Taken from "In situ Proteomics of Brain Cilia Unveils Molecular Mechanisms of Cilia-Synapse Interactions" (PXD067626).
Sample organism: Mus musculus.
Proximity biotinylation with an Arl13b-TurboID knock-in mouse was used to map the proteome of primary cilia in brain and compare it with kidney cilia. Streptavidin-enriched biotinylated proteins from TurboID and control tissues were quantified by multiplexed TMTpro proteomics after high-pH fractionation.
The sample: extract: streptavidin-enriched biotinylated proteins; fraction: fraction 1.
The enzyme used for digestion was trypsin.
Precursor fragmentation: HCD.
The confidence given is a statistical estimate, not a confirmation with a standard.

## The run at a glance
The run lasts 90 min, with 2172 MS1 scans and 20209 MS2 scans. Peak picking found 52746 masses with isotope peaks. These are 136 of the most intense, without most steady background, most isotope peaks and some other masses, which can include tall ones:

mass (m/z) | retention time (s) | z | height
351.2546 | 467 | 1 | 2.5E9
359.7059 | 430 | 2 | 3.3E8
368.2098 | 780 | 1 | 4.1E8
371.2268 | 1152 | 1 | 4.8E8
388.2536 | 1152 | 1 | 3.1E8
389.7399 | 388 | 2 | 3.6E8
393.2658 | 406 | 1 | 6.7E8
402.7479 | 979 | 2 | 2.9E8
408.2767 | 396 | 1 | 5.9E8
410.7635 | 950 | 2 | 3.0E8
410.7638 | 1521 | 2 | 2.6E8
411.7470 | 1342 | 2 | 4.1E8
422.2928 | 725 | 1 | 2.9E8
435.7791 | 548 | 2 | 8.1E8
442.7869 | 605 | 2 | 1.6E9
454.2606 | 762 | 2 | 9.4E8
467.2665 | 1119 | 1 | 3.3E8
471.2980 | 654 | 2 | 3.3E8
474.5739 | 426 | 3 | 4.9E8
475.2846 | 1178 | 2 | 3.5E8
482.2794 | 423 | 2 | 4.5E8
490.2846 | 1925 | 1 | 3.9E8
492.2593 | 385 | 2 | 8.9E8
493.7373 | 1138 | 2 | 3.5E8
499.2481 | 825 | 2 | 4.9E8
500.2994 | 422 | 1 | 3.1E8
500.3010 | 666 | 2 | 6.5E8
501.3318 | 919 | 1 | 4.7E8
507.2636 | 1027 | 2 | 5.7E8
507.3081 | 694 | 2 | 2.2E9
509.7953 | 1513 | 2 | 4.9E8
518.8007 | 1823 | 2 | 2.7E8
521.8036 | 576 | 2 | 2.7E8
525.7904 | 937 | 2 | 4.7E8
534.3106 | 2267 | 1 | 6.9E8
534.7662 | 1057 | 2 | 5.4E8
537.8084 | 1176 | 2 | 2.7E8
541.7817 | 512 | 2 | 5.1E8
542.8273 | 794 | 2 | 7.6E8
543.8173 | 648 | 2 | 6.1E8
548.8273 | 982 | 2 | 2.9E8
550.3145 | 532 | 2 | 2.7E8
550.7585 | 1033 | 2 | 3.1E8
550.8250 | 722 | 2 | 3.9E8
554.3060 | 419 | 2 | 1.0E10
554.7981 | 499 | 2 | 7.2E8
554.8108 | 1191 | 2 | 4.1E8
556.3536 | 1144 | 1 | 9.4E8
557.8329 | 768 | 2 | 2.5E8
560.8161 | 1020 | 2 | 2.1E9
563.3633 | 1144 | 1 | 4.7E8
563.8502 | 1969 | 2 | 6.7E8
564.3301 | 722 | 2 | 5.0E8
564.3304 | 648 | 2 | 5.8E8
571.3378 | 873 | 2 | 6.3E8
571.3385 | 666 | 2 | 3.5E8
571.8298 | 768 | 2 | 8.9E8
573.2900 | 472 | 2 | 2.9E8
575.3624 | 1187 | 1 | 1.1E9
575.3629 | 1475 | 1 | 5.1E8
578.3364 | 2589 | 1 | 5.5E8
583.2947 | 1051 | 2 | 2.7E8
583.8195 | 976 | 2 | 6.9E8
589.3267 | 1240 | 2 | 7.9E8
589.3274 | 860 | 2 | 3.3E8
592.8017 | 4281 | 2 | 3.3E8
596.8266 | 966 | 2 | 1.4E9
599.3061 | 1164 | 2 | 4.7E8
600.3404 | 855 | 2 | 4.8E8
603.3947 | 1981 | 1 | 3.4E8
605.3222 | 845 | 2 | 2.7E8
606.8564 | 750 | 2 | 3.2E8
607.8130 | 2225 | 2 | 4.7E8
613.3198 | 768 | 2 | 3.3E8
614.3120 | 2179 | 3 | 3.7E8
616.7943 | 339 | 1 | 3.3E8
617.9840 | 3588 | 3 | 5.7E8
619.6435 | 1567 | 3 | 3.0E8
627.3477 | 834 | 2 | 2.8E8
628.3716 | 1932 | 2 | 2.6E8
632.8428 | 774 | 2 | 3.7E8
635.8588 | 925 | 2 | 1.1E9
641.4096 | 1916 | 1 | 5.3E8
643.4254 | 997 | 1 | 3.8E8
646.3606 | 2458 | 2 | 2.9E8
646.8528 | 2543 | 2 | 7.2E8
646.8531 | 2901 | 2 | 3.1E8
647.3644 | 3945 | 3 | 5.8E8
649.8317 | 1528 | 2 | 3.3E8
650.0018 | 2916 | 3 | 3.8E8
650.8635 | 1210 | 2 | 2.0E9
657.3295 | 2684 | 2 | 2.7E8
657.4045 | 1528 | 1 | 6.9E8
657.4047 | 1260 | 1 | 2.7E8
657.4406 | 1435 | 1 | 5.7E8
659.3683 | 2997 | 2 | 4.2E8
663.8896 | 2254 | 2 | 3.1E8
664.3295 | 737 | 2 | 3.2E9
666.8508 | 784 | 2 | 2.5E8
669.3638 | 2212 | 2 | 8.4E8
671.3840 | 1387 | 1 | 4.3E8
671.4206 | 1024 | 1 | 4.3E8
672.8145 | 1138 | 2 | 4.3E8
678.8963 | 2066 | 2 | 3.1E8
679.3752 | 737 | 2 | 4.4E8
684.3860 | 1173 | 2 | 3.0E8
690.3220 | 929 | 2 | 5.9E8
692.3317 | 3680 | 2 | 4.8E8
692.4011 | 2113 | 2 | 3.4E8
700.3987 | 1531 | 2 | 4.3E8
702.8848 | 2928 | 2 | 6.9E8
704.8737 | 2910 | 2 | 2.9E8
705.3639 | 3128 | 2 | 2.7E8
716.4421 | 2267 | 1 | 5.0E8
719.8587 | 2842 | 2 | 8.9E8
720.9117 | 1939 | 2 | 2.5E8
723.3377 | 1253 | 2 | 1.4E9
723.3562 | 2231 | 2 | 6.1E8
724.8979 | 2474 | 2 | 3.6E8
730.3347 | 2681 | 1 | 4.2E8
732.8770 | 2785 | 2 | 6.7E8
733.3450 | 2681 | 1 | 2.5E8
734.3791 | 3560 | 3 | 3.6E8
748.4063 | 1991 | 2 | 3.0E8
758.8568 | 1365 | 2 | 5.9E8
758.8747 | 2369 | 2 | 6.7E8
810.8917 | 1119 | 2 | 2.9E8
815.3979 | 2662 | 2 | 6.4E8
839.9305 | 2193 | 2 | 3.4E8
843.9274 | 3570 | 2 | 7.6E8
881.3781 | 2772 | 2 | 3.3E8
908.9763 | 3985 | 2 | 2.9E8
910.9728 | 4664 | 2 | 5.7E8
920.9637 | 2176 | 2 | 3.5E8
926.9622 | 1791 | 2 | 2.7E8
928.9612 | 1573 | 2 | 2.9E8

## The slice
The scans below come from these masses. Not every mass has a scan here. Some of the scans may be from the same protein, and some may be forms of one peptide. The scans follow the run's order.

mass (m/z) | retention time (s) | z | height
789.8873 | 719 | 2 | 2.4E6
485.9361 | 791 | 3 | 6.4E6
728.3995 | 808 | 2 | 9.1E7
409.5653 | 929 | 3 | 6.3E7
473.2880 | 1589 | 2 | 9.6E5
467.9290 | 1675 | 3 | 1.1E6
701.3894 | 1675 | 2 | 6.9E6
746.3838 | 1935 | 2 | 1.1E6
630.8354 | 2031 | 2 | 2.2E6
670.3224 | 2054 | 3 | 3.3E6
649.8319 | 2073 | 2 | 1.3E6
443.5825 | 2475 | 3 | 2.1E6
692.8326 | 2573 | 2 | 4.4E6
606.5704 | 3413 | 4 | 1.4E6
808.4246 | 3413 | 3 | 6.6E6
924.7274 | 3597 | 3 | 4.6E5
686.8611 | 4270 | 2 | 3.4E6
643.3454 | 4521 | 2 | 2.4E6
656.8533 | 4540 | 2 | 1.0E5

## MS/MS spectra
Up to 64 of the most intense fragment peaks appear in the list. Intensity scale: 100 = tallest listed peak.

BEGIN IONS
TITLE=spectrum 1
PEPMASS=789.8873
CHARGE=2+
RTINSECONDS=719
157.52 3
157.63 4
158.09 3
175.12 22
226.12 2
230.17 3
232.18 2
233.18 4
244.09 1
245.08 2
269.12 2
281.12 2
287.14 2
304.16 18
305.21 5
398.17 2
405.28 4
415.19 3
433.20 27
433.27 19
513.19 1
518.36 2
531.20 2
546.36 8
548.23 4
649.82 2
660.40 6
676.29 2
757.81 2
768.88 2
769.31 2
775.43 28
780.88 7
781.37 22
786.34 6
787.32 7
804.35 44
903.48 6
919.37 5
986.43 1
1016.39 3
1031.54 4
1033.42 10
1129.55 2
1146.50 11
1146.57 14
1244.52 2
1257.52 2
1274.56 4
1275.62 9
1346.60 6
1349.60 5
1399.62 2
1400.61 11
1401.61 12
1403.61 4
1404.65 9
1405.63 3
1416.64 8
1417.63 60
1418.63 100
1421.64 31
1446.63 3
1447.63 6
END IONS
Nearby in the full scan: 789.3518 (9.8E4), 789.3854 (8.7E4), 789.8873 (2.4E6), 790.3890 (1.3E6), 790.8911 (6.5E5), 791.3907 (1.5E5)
Fragment annotation: y(1) +R = 175.12, y(2) +E = 304.16, y(3) +E = 433.20, y(4) +D = 548.23, y(5) +Q = 676.29, y(6) +Q = 804.35, y(7) +D = 919.37, y(8) +N = 1033.42, y(9) +L = 1146.50, b(1) +[TMTpro]-Q = 433.27, b(2) +L = 546.36, b(3) +N = 660.40, b(4) +D = 775.43, b(5) +Q = 903.48, b(6) +Q = 1031.54, b(7) +D = 1146.57, b(8) +E = 1275.62, b(9) +E = 1404.65, y(1)-NH3 = 158.09, y(2)-NH3 = 287.14, y(3)-H2O = 415.19, y(4)-NH3 = 531.20, y(6)-H2O = 786.34, y(6)-NH3 = 787.32, y(8)-NH3 = 1016.39, b(7)-NH3 = 1129.55, a(1) = 405.28, a(2) = 518.36, precursor-H2O(2+) = 780.88, precursor-NH3(2+) = 781.37, int. DQ = 244.09, int. DE = 245.08, whole tag = 305.21
Possible sequences: {"[TMTpro]-QLNDQQDEER": "99%"}
Protein: EH domain-binding protein 1 (Ehbp1, Q69ZW3)

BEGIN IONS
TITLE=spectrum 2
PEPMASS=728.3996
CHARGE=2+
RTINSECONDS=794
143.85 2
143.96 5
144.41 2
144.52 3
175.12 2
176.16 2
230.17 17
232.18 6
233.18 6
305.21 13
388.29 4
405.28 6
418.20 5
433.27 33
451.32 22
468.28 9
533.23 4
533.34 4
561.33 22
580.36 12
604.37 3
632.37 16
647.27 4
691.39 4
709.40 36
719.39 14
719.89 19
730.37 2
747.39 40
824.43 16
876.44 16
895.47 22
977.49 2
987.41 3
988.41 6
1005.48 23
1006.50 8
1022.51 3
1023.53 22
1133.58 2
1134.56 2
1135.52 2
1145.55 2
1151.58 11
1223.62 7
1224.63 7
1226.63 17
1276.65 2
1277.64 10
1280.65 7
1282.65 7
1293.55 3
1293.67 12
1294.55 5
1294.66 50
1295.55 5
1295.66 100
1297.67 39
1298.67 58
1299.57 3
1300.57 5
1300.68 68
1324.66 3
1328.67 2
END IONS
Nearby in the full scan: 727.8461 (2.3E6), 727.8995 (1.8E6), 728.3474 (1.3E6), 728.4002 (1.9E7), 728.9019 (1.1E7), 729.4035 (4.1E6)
Fragment annotation: y(1) +K[TMTpro] = 451.32, y(2) +E = 580.36, y(3) +E = 709.40, y(4) +D = 824.43, y(5) +A = 895.47, y(6) +Q = 1023.53, b(1) +[TMTpro]-Q = 433.27, b(2) +Q = 561.33, b(3) +A = 632.37, b(4) +D = 747.39, b(5) +E = 876.44, b(6) +E = 1005.48, y(3)-H2O = 691.39, y(6)-NH3 = 1006.50, b(4)-NH3 = 730.37, a(1) = 405.28, a(2) = 533.34, a(3) = 604.37, a(6) = 977.49, precursor-H2O(2+) = 719.39, precursor-NH3(2+) = 719.89, whole tag = 305.21
Possible sequences: {"[TMTpro]-QQADEEK[TMTpro]": "99%"}
Protein: Calcium channel flower homolog (Cacfd1, Q8BG21)

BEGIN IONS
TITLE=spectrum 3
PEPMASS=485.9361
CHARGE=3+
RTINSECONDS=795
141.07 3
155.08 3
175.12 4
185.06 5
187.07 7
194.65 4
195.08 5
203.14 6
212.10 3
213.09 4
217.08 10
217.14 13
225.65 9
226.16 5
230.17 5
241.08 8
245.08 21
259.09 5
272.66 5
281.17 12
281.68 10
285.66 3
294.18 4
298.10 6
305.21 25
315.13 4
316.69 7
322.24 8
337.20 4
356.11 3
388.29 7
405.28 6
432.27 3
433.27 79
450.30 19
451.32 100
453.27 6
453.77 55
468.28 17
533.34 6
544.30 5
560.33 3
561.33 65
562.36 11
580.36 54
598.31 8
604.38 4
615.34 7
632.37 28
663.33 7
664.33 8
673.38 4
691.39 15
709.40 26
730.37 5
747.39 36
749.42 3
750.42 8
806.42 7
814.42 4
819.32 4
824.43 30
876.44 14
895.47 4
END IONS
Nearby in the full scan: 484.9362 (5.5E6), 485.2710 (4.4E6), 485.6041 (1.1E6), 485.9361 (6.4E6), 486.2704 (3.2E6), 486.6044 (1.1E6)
The same neutral mass as scan 2, at another charge and at about the same time. The peaks in common include scan 2's b(3), b(4), b(5), y(1), y(2), y(3), y(4) and y(5).
Fragment annotation: y(1) +K[TMTpro] = 451.32, y(1)(2+) = 226.16, y(2) +E = 580.36, y(3) +E = 709.40, y(4) +D = 824.43, y(5) +A = 895.47, b(1) +[TMTpro]-Q = 433.27, b(2) +Q = 561.33, b(3) +A = 632.37, b(4) +D = 747.39, b(5) +E = 876.44, y(2)-H2O = 562.36, y(2)-H2O(2+) = 281.68, y(3)-H2O = 691.39, y(4)-H2O = 806.42, b(2)-NH3 = 544.30, b(3)-NH3 = 615.34, b(4)-NH3 = 730.37, a(1) = 405.28, a(2) = 533.34, a(3) = 604.38, int. AD = 187.07, int. DE-CO = 217.08, int. EE-H2O = 241.08, int. DE = 245.08, int. EE = 259.09, int. QAD = 315.13, whole tag = 305.21
Possible sequences: {"[TMTpro]-QQADEEK[TMTpro]": "99%"}
Protein: Calcium channel flower homolog (Cacfd1, Q8BG21)

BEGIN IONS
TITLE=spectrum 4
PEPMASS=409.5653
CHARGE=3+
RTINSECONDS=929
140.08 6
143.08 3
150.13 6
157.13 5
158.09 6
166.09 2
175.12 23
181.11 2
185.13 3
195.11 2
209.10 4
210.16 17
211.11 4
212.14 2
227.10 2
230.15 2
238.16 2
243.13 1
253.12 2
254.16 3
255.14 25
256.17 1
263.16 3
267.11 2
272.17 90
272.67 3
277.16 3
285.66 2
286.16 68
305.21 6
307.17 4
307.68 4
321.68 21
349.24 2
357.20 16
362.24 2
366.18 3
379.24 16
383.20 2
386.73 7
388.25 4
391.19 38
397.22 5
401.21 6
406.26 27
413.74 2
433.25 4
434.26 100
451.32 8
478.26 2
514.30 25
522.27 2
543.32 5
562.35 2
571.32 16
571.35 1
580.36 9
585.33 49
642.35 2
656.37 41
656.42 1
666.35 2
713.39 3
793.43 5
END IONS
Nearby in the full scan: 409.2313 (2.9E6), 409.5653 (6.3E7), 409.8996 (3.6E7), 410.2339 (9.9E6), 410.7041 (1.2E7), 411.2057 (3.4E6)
Fragment annotation: y(1) +R = 175.12, y(2) +P = 272.17, y(3) +E = 401.21, y(4) +L = 514.30, y(5) +A = 585.33, y(6) +A = 656.37, y(7) +H = 793.43, y(7)(2+) = 397.22, b(1) +[TMTpro]-E = 434.26, b(2) +H = 571.32, b(2)(2+) = 286.16, b(3) +A = 642.35, b(3)(2+) = 321.68, b(4) +A = 713.39, b(4)(2+) = 357.20, b(5)(2+) +L = 413.74, b(6)(2+) +E = 478.26, y(1)-NH3 = 158.09, y(2)-H2O = 254.16, y(2)-NH3 = 255.14, y(3)-H2O = 383.20, b(2)-H2O(2+) = 277.16, a(1) = 406.26, a(2) = 543.32, int. AA = 143.08, int. AL-CO = 157.13, int. HA-CO = 181.11, int. AL = 185.13, int. HA = 209.10, int. EP = 227.10, int. LE = 243.13, int. AAL = 256.17, whole tag = 305.21
Possible sequences: {"[TMTpro]-EHAALEPR": "99%"}
Protein: Aconitate hydratase, mitochondrial (Aco2, Q99KI0)

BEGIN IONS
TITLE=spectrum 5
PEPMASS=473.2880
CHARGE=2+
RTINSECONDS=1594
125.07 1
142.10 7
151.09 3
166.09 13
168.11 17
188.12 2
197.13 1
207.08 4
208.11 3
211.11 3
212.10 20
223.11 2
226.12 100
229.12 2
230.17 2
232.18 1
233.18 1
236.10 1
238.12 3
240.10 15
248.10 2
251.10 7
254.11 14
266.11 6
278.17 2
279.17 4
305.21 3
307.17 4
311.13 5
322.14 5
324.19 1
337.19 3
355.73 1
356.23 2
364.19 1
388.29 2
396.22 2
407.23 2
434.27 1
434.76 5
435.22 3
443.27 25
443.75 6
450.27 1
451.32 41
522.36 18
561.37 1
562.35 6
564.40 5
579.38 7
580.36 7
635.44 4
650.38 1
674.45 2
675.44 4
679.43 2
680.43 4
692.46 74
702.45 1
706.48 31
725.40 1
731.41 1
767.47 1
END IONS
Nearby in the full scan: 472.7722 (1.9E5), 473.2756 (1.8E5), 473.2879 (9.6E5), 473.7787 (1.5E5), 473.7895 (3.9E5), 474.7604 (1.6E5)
Fragment annotation: y(1) +K[TMTpro] = 451.32, y(2) +A = 522.36, y(3) +L = 635.44, y(4) +G = 692.46, b(3) +[Acetyl]-GPG = 254.11, b(4) +G = 311.13, y(4)-H2O = 674.45, y(4)-NH3 = 675.44, b(3)-H2O = 236.10, a(3) = 226.12, int. PGG = 212.10, int. PGGLA = 396.22, whole tag = 305.21
Possible sequences: {"[Acetyl]-GPGGLAK[TMTpro]": "95%"}
Protein: Junctin (junctin, Q9EQ68)

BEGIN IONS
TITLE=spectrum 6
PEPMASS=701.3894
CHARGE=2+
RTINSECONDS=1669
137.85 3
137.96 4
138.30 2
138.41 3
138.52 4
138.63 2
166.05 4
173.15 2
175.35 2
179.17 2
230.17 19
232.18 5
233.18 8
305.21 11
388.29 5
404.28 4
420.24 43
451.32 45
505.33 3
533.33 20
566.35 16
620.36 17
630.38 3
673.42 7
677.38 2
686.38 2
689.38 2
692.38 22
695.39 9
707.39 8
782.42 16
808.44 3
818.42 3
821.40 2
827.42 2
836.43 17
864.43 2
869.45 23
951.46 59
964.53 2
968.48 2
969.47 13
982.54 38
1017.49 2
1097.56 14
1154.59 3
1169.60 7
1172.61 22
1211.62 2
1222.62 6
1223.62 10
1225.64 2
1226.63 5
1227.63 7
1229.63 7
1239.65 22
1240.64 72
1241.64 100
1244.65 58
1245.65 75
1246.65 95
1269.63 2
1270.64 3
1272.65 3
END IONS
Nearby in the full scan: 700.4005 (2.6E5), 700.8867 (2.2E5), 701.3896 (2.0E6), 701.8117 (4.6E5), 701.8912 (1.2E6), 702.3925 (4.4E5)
Fragment annotation: y(1) +K[TMTpro] = 451.32, y(2) +D = 566.35, y(3) +E = 695.39, y(4) +S = 782.42, y(5) +S = 869.45, y(6) +L = 982.54, b(1) +[TMTpro]-D = 420.24, b(2) +L = 533.33, b(3) +S = 620.36, b(4) +S = 707.39, b(5) +E = 836.43, b(6) +D = 951.46, y(3)-H2O = 677.38, y(6)-H2O = 964.53, b(4)-H2O = 689.38, b(5)-H2O = 818.42, a(2) = 505.33, a(5) = 808.44, precursor-H2O(2+) = 692.38, whole tag = 305.21
Possible sequences: {"[TMTpro]-DLSSEDK[TMTpro]": "99%"}
Protein: Tetraspanin-2 (Tspan2, Q922J6)

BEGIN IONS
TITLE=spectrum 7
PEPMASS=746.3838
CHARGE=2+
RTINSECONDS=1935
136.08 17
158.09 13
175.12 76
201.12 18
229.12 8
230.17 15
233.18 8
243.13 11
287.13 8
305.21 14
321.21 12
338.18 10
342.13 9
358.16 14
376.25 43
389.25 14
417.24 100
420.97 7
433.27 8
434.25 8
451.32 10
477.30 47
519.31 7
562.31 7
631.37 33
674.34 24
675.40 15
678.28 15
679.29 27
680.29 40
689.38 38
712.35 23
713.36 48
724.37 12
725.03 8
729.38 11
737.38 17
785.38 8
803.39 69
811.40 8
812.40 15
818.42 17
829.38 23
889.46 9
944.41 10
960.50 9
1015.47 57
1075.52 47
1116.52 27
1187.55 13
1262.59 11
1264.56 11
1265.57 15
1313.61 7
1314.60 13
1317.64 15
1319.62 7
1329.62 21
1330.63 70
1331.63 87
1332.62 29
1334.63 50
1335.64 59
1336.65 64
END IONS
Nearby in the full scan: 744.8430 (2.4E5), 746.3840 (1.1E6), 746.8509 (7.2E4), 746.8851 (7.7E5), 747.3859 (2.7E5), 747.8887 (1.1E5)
Fragment annotation: y(1) +R = 175.12, y(3) +LE = 417.24, y(6) +AAD = 674.34, y(7) +E = 803.39, y(9) +PD = 1015.47, y(10) +T = 1116.52, b(1) +[TMTpro]-A = 376.25, b(2) +T = 477.30, b(4) +PD = 689.38, b(5) +E = 818.42, b(6) +A = 889.46, b(7) +A = 960.50, b(8) +D = 1075.52, b(10) +LE = 1317.64, y(1)-NH3 = 158.09, y(2)-NH3 = 287.13, y(7)-H2O = 785.38, precursor-H2O(2+) = 737.38, int. PDE = 342.13, int. DLE = 358.16, whole tag = 305.21
Possible sequences: {"[TMTpro]-ATPDEAADLER": "99%"}
Protein: Palmitoyltransferase ZDHHC14 (Zdhhc14, Q8BQQ1)

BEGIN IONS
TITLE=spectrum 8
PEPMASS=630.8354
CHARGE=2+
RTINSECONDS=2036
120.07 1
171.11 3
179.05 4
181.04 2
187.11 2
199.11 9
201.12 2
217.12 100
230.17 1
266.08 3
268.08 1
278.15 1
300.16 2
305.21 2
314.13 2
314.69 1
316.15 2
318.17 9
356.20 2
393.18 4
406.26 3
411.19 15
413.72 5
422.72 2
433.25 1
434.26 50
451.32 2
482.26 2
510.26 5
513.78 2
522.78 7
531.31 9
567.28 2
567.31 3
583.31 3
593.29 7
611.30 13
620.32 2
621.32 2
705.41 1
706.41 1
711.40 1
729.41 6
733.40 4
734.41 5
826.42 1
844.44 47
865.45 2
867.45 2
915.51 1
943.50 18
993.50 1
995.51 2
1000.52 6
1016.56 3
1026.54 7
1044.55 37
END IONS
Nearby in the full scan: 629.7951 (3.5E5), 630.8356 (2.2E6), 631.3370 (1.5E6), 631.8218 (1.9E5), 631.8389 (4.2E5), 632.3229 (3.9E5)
Fragment annotation: y(1) +T = 120.07, y(2) +P = 217.12, y(3) +T = 318.17, b(1) +[TMTpro]-E = 434.26, b(2) +P = 531.31, b(4) +PT = 729.41, b(5) +D = 844.44, b(6) +V = 943.50, b(7) +T = 1044.55, y(2)-H2O = 199.11, y(3)-H2O = 300.16, b(4)-H2O = 711.40, b(5)-H2O = 826.42, b(7)-H2O = 1026.54, a(1) = 406.26, a(6) = 915.51, a(7) = 1016.56, int. VT = 201.12, int. PTD = 314.13, int. TDV = 316.15, int. PPTD = 411.19, int. PPTDV = 510.26, int. PPTDVT = 611.30, whole tag = 305.21
Possible sequences: {"[TMTpro]-EPPTDVTPT": "99%"}
Protein: GMP synthase [glutamine-hydrolyzing] (Gmps, Q3THK7)

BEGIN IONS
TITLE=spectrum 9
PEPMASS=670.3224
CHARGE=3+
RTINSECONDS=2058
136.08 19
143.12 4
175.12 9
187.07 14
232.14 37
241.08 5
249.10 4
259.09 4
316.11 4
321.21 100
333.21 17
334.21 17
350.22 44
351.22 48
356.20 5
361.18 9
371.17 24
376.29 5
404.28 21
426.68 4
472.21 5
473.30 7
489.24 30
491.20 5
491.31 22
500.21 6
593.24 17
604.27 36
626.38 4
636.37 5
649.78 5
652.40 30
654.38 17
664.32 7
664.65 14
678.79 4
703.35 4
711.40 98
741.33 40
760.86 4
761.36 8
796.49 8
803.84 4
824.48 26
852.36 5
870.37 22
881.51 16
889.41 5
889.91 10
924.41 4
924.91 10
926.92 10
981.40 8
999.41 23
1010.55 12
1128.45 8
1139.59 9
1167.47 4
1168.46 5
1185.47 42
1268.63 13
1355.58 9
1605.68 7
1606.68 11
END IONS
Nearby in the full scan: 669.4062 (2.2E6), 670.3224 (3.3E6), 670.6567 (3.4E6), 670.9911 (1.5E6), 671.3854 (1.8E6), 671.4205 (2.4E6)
Fragment annotation: y(1) +R = 175.12, y(2) +G = 232.14, y(3) +E = 361.18, y(4) +Q = 489.24, y(5) +D = 604.27, y(6) +H = 741.33, y(6)(2+) = 371.17, y(7) +E = 870.37, y(8) +E = 999.41, y(8)(2+) = 500.21, y(9) +E = 1128.45, y(10) +G = 1185.47, y(10)(2+) = 593.24, y(11)(2+) +I = 649.78, y(12) +G = 1355.58, y(14) +SY = 1605.68, b(1) +[TMTpro]-V = 404.28, b(2) +S = 491.31, b(3) +Y = 654.38, b(4) +G = 711.40, b(5) +I = 824.48, b(6) +G = 881.51, b(7) +E = 1010.55, b(8) +E = 1139.59, b(9) +E = 1268.63, b(10)(2+) +H = 703.35, b(11)(2+) +D = 760.86, b(13)(2+) +QE = 889.41, y(4)-NH3 = 472.21, y(7)-H2O = 852.36, y(7)-H2O(2+) = 426.68, y(8)-H2O = 981.40, y(8)-H2O(2+) = 491.20, y(10)-H2O = 1167.47, y(10)-NH3 = 1168.46, b(2)-H2O = 473.30, b(3)-H2O = 636.37, a(1) = 376.29, a(3) = 626.38, a(5) = 796.49, precursor-H2O(3+) = 664.32, precursor-NH3(3+) = 664.65, int. GE = 187.07, int. EE-H2O = 241.08, int. EE = 259.09, int. GEE = 316.11, Y immonium = 136.08, y(14) isotope = 1606.68
Possible sequences: {"[TMTpro]-VSYGIGEEEHDQEGR": "99%"}
Protein: DNA repair nuclease/redox regulator APEX1 (Apex1, P28352)

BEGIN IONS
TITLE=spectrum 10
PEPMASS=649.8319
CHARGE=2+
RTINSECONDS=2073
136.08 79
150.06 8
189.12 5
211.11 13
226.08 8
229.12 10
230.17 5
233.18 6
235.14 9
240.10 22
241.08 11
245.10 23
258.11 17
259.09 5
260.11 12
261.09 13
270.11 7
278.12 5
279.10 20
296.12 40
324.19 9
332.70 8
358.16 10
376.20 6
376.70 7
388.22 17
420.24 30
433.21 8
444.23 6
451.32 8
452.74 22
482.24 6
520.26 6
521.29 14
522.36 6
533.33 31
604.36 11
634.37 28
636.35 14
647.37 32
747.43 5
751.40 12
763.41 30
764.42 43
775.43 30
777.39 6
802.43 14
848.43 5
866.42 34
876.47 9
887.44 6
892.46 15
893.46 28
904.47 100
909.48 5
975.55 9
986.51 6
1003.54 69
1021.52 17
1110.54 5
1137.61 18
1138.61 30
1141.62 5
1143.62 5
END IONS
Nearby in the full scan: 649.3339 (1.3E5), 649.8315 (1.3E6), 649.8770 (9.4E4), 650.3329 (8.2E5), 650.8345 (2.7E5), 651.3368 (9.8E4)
Fragment annotation: y(2) +YN = 296.12, b(1) +[TMTpro]-D = 420.24, b(2) +I = 533.33, b(3) +N = 647.37, b(4) +Q = 775.43, b(5) +E = 904.47, b(6) +V = 1003.54, y(2)-NH3 = 279.10, b(5)-NH3 = 887.44, b(6)-NH3 = 986.51, a(4) = 747.43, a(5) = 876.47, a(6) = 975.55, int. EV-H2O = 211.11, int. EV = 229.12, int. QE-H2O = 240.10, int. QE = 258.11, Y immonium = 136.08
Possible sequences: {"[TMTpro]-DINQEVYN": "99%"}
Protein: Aconitate hydratase, mitochondrial (Aco2, Q99KI0)

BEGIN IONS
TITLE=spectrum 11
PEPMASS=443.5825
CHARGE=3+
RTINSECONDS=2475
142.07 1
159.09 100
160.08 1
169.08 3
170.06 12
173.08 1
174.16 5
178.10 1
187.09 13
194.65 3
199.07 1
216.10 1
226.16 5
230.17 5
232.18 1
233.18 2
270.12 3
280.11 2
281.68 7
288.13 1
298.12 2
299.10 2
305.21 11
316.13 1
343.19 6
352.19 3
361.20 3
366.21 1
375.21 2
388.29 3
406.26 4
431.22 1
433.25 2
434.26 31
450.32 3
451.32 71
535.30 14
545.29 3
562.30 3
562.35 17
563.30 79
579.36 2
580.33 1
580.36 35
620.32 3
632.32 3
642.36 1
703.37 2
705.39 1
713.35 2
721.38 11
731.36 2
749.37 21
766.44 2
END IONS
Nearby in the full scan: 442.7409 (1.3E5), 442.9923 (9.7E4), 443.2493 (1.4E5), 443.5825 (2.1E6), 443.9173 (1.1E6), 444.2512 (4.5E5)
Fragment annotation: none
Possible sequences: no confident match

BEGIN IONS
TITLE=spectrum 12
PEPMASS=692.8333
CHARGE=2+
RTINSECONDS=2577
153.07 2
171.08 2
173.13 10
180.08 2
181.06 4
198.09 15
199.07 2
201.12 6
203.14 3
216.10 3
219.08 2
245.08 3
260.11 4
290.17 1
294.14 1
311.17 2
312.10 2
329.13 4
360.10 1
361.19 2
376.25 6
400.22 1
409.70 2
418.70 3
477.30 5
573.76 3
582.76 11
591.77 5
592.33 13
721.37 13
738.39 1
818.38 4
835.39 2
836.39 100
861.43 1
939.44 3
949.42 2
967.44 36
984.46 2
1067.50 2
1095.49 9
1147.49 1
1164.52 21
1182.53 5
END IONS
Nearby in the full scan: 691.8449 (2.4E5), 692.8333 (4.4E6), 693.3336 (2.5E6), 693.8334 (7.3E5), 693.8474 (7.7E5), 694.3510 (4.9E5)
Fragment annotation: y(2) +LA = 203.14, y(3) +S = 290.17, b(1) +[TMTpro]-A = 376.25, b(2) +T = 477.30, b(3) +D = 592.33, b(4) +E = 721.37, b(5) +D = 836.39, b(6) +M = 967.44, b(7) +Q = 1095.49, b(8) +S = 1182.53, y(4)-H2O = 400.22, b(5)-H2O = 818.38, b(6)-H2O = 949.42, b(8)-H2O = 1164.52, a(6) = 939.44, a(7) = 1067.50, int. SL-CO = 173.13, int. QS-H2O = 198.09, int. SL = 201.12, int. QS = 216.10, int. DE = 245.08, int. MQ = 260.11, int. DED = 360.10
Possible sequences: {"[TMTpro]-ATDEDMQSLA": "99%"}
Protein: EH domain-binding protein 1 (Ehbp1, Q69ZW3)

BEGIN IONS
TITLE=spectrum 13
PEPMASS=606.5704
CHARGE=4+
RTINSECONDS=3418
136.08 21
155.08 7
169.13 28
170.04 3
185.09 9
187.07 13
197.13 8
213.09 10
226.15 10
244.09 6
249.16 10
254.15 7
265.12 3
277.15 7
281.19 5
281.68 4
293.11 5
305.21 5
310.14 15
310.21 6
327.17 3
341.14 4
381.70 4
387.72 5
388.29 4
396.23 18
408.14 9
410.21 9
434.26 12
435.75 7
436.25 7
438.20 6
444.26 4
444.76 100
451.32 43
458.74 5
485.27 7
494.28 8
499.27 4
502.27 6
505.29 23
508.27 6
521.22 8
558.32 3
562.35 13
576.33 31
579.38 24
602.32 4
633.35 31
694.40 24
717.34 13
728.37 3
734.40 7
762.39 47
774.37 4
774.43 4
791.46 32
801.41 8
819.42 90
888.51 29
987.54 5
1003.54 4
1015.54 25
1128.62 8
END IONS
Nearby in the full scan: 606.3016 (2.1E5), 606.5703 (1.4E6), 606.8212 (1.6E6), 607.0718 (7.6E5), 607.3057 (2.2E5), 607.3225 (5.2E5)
Fragment annotation: y(1) +K[TMTpro] = 451.32, y(2) +Q = 579.38, y(3) +D = 694.40, y(4) +P = 791.46, y(4)(2+) = 396.23, y(5) +P = 888.51, y(5)(2+) = 444.76, y(6) +D = 1003.54, y(6)(2+) = 502.27, b(1) +[TMTpro]-E = 434.26, b(2) +A = 505.29, b(3) +A = 576.33, b(4) +G = 633.35, b(5) +E = 762.39, b(6) +G = 819.42, b(8) +PV = 1015.54, b(9) +L = 1128.62, y(2)-NH3 = 562.35, y(2)-NH3(2+) = 281.68, y(4)-NH3 = 774.43, y(4)-NH3(2+) = 387.72, y(5)-H2O(2+) = 435.75, y(5)-NH3(2+) = 436.25, b(3)-H2O = 558.32, b(6)-H2O = 801.41, a(5) = 734.40, a(8) = 987.54, precursor-NH3(4+) = 602.32, int. GP = 155.08, int. PV-CO = 169.13, int. DP-CO = 185.09, int. GE = 187.07, int. PV = 197.13, int. DP = 213.09, int. DQ = 244.09, int. LY-CO = 249.16, int. GPV = 254.15, int. YE-CO = 265.12, int. LY = 277.15, int. YE = 293.11, int. DPP = 310.14, int. PVL = 310.21, int. PDQ = 341.14, int. YED = 408.14, int. PPDQ = 438.20, int. LYED = 521.22, int. PVLYED = 717.34, Y immonium = 136.08, whole tag = 305.21
Possible sequences: {"[TMTpro]-EAAGEGPVLYEDPPDQK[TMTpro]": "99%"}
Protein: DNA repair nuclease/redox regulator APEX1 (Apex1, P28352)

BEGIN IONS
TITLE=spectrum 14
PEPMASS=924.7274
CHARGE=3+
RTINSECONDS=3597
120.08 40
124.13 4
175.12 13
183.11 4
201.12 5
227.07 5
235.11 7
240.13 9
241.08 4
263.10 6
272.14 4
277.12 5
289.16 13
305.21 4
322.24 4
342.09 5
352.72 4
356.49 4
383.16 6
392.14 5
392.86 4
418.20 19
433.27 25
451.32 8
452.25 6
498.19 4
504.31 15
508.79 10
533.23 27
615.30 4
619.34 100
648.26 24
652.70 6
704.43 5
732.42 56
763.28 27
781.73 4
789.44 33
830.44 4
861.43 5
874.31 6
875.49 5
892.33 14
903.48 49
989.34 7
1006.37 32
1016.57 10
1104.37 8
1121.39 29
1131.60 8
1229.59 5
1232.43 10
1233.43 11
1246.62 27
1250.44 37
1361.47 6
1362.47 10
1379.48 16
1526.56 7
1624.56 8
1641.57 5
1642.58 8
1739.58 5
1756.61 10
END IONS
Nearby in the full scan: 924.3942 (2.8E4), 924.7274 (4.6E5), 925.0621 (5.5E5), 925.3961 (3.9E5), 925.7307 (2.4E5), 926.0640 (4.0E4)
Fragment annotation: y(1) +R = 175.12, y(2) +N = 289.16, y(3) +E = 418.20, y(4) +D = 533.23, y(5) +D = 648.26, y(6) +D = 763.28, y(7) +E = 892.33, y(8) +N = 1006.37, y(9) +D = 1121.39, y(10) +E = 1250.44, y(11) +E = 1379.48, y(12) +F = 1526.56, y(13) +D = 1641.57, y(14) +D = 1756.61, b(1) +[TMTpro]-Q = 433.27, b(2) +A = 504.31, b(3) +D = 619.34, b(4) +I = 732.42, b(5) +G = 789.44, b(6) +N = 903.48, b(7) +L = 1016.57, b(8) +D = 1131.60, b(9) +D = 1246.62, y(2)-NH3 = 272.14, y(7)-H2O = 874.31, y(8)-NH3 = 989.34, y(9)-NH3 = 1104.37, y(10)-H2O = 1232.43, y(11)-H2O = 1361.47, y(11)-NH3 = 1362.47, y(13)-NH3 = 1624.56, y(14)-NH3 = 1739.58, b(9)-NH3 = 1229.59, a(4) = 704.43, a(6) = 875.49, int. DF-CO = 235.11, int. DF = 263.10, int. FE = 277.12, int. DFE = 392.14, F immonium = 120.08, whole tag = 305.21, y(10)-H2O isotope = 1233.43, y(13) isotope = 1642.58
Possible sequences: {"[TMTpro]-QADIGNLDDFEEDNEDDDENR": "99%"}
Protein: EH domain-binding protein 1 (Ehbp1, Q69ZW3)

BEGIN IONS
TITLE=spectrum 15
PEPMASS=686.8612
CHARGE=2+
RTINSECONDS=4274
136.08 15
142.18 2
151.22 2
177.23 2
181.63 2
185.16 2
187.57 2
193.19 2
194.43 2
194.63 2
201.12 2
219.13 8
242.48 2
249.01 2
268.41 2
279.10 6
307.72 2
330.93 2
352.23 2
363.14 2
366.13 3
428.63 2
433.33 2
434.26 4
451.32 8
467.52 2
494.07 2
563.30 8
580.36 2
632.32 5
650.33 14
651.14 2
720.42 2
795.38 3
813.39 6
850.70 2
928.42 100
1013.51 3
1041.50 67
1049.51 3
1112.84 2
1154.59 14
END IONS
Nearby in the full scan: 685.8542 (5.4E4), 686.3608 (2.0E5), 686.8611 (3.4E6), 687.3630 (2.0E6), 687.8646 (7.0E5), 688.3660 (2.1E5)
Fragment annotation: y(2) +LS = 219.13, b(1) +[TMTpro]-E = 434.26, b(2) +E = 563.30, b(3) +S = 650.33, b(4) +Y = 813.39, b(5) +D = 928.42, b(6) +L = 1041.50, b(7) +I = 1154.59, y(2)-H2O = 201.12, b(3)-H2O = 632.32, b(4)-H2O = 795.38, a(6) = 1013.51, int. YD = 279.10, int. SYD = 366.13, Y immonium = 136.08
Possible sequences: {"[TMTpro]-EESYDLILS": "99%"}
Protein: Glutathione S-transferase A4 (Gsta4, P24472)

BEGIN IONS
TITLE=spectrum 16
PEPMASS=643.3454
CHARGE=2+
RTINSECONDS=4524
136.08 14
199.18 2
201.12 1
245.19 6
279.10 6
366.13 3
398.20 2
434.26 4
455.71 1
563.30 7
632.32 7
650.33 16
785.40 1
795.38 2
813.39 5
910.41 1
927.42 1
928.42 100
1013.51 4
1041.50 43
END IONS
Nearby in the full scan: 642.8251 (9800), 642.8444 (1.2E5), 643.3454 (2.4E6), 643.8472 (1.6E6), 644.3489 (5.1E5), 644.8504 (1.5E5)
Against scan 15, the neutral mass is about 87.03 Da lighter. Shared peaks include scan 15's b(1), b(2), b(3), b(4), b(5) and b(6).
Fragment annotation: y(2) +IL = 245.19, b(1) +[TMTpro]-E = 434.26, b(2) +E = 563.30, b(3) +S = 650.33, b(4) +Y = 813.39, b(5) +D = 928.42, b(6) +L = 1041.50, b(3)-H2O = 632.32, b(4)-H2O = 795.38, b(5)-H2O = 910.41, a(4) = 785.40, a(6) = 1013.51, int. YD = 279.10, int. SYD = 366.13, Y immonium = 136.08
Possible sequences: {"[TMTpro]-EESYDLIL": "99%"}
Protein: Glutathione S-transferase A4 (Gsta4, P24472)

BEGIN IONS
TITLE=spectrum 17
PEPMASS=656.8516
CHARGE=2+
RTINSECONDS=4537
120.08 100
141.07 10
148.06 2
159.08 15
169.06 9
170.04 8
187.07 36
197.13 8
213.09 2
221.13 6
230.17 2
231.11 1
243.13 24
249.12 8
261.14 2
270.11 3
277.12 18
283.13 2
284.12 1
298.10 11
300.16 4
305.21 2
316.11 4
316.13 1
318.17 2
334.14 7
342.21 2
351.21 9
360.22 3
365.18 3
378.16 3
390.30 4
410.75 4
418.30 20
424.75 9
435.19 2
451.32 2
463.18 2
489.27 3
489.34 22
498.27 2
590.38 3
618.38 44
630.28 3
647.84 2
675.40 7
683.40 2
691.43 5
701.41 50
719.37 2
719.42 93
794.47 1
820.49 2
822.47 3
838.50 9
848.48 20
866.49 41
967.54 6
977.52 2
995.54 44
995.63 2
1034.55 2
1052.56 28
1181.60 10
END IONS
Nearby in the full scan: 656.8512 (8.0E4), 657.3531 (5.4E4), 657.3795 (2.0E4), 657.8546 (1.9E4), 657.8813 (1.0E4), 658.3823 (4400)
Fragment annotation: y(2) +EL = 261.14, y(3) +G = 318.17, b(1) +[TMTpro]-L = 418.30, b(2) +A = 489.34, b(3) +E = 618.38, b(4) +T = 719.42, b(5) +F = 866.49, b(6) +E = 995.54, b(7) +G = 1052.56, b(8) +E = 1181.60, y(2)-H2O = 243.13, y(3)-H2O = 300.16, b(4)-H2O = 701.41, b(5)-H2O = 848.48, b(6)-H2O = 977.52, b(7)-H2O = 1034.55, a(1) = 390.30, a(3) = 590.38, a(4) = 691.43, a(5) = 838.50, a(6) = 967.54, precursor-H2O(2+) = 647.84, int. EG-CO = 159.08, int. EG-H2O = 169.06, int. EG = 187.07, int. TF-CO = 221.13, int. TF-H2O = 231.11, int. TF = 249.12, int. FE = 277.12, int. EGE-H2O = 298.10, int. EGE = 316.11, int. FEG-H2O = 316.13, int. FEG = 334.14, int. ETF = 378.16, int. TFEG = 435.19, int. FEGE = 463.18, F immonium = 120.08, whole tag = 305.21
Possible sequences: {"[TMTpro]-LAETFEGEL": "99%"}
Protein: Calcium channel flower homolog (Cacfd1, Q8BG21)

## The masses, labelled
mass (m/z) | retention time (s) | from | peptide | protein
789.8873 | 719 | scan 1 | [TMTpro]-QLNDQQDEER | Ehbp1
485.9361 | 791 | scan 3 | [TMTpro]-QQADEEK[TMTpro] | Cacfd1
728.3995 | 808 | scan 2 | [TMTpro]-QQADEEK[TMTpro] | Cacfd1
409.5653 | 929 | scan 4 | [TMTpro]-EHAALEPR | Aco2
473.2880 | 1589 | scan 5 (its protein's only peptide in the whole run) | [Acetyl]-GPGGLAK[TMTpro] | junctin (rests on one peptide)
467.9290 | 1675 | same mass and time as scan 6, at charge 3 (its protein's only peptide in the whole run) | [TMTpro]-DLSSEDK[TMTpro] | Tspan2 (rests on one peptide)
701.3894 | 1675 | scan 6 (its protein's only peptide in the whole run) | [TMTpro]-DLSSEDK[TMTpro] | Tspan2 (rests on one peptide)
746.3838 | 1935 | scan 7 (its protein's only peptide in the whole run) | [TMTpro]-ATPDEAADLER | Zdhhc14 (rests on one peptide)
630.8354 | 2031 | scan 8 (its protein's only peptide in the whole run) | [TMTpro]-EPPTDVTPT | Gmps (rests on one peptide)
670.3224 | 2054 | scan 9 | [TMTpro]-VSYGIGEEEHDQEGR | Apex1
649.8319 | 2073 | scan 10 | [TMTpro]-DINQEVYN | Aco2
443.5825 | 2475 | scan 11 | not assigned | -
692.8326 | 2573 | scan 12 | [TMTpro]-ATDEDMQSLA | Ehbp1
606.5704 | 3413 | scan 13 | [TMTpro]-EAAGEGPVLYEDPPDQK[TMTpro] | Apex1
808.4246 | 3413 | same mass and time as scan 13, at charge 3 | [TMTpro]-EAAGEGPVLYEDPPDQK[TMTpro] | Apex1
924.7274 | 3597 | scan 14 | [TMTpro]-QADIGNLDDFEEDNEDDDENR | Ehbp1
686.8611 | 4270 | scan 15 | [TMTpro]-EESYDLILS | Gsta4
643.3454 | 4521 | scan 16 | [TMTpro]-EESYDLIL | Gsta4
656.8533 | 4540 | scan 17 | [TMTpro]-LAETFEGEL | Cacfd1

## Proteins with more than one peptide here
- Scans 1, 12 and 14: 3 peptides of EH domain-binding protein 1 (Ehbp1, Q69ZW3). These scans cover residues 164-173, 180-200 and 855-864 of its 1231 residues.
- Scans 2, 3 and 17: 2 peptides of Calcium channel flower homolog (Cacfd1, Q8BG21). These scans cover residues 156-171 of its 171 residues.
- Scans 4 and 10: 2 peptides of Aconitate hydratase, mitochondrial (Aco2, Q99KI0). These scans cover residues 145-152 and 672-679 of its 780 residues.
- Scans 9 and 13: 2 peptides of DNA repair nuclease/redox regulator APEX1 (Apex1, P28352). These scans cover residues 35-51 and 141-155 of its 317 residues.
- Scans 15 and 16: 2 peptides of Glutathione S-transferase A4 (Gsta4, P24472). These scans cover residues 118-126 of its 222 residues.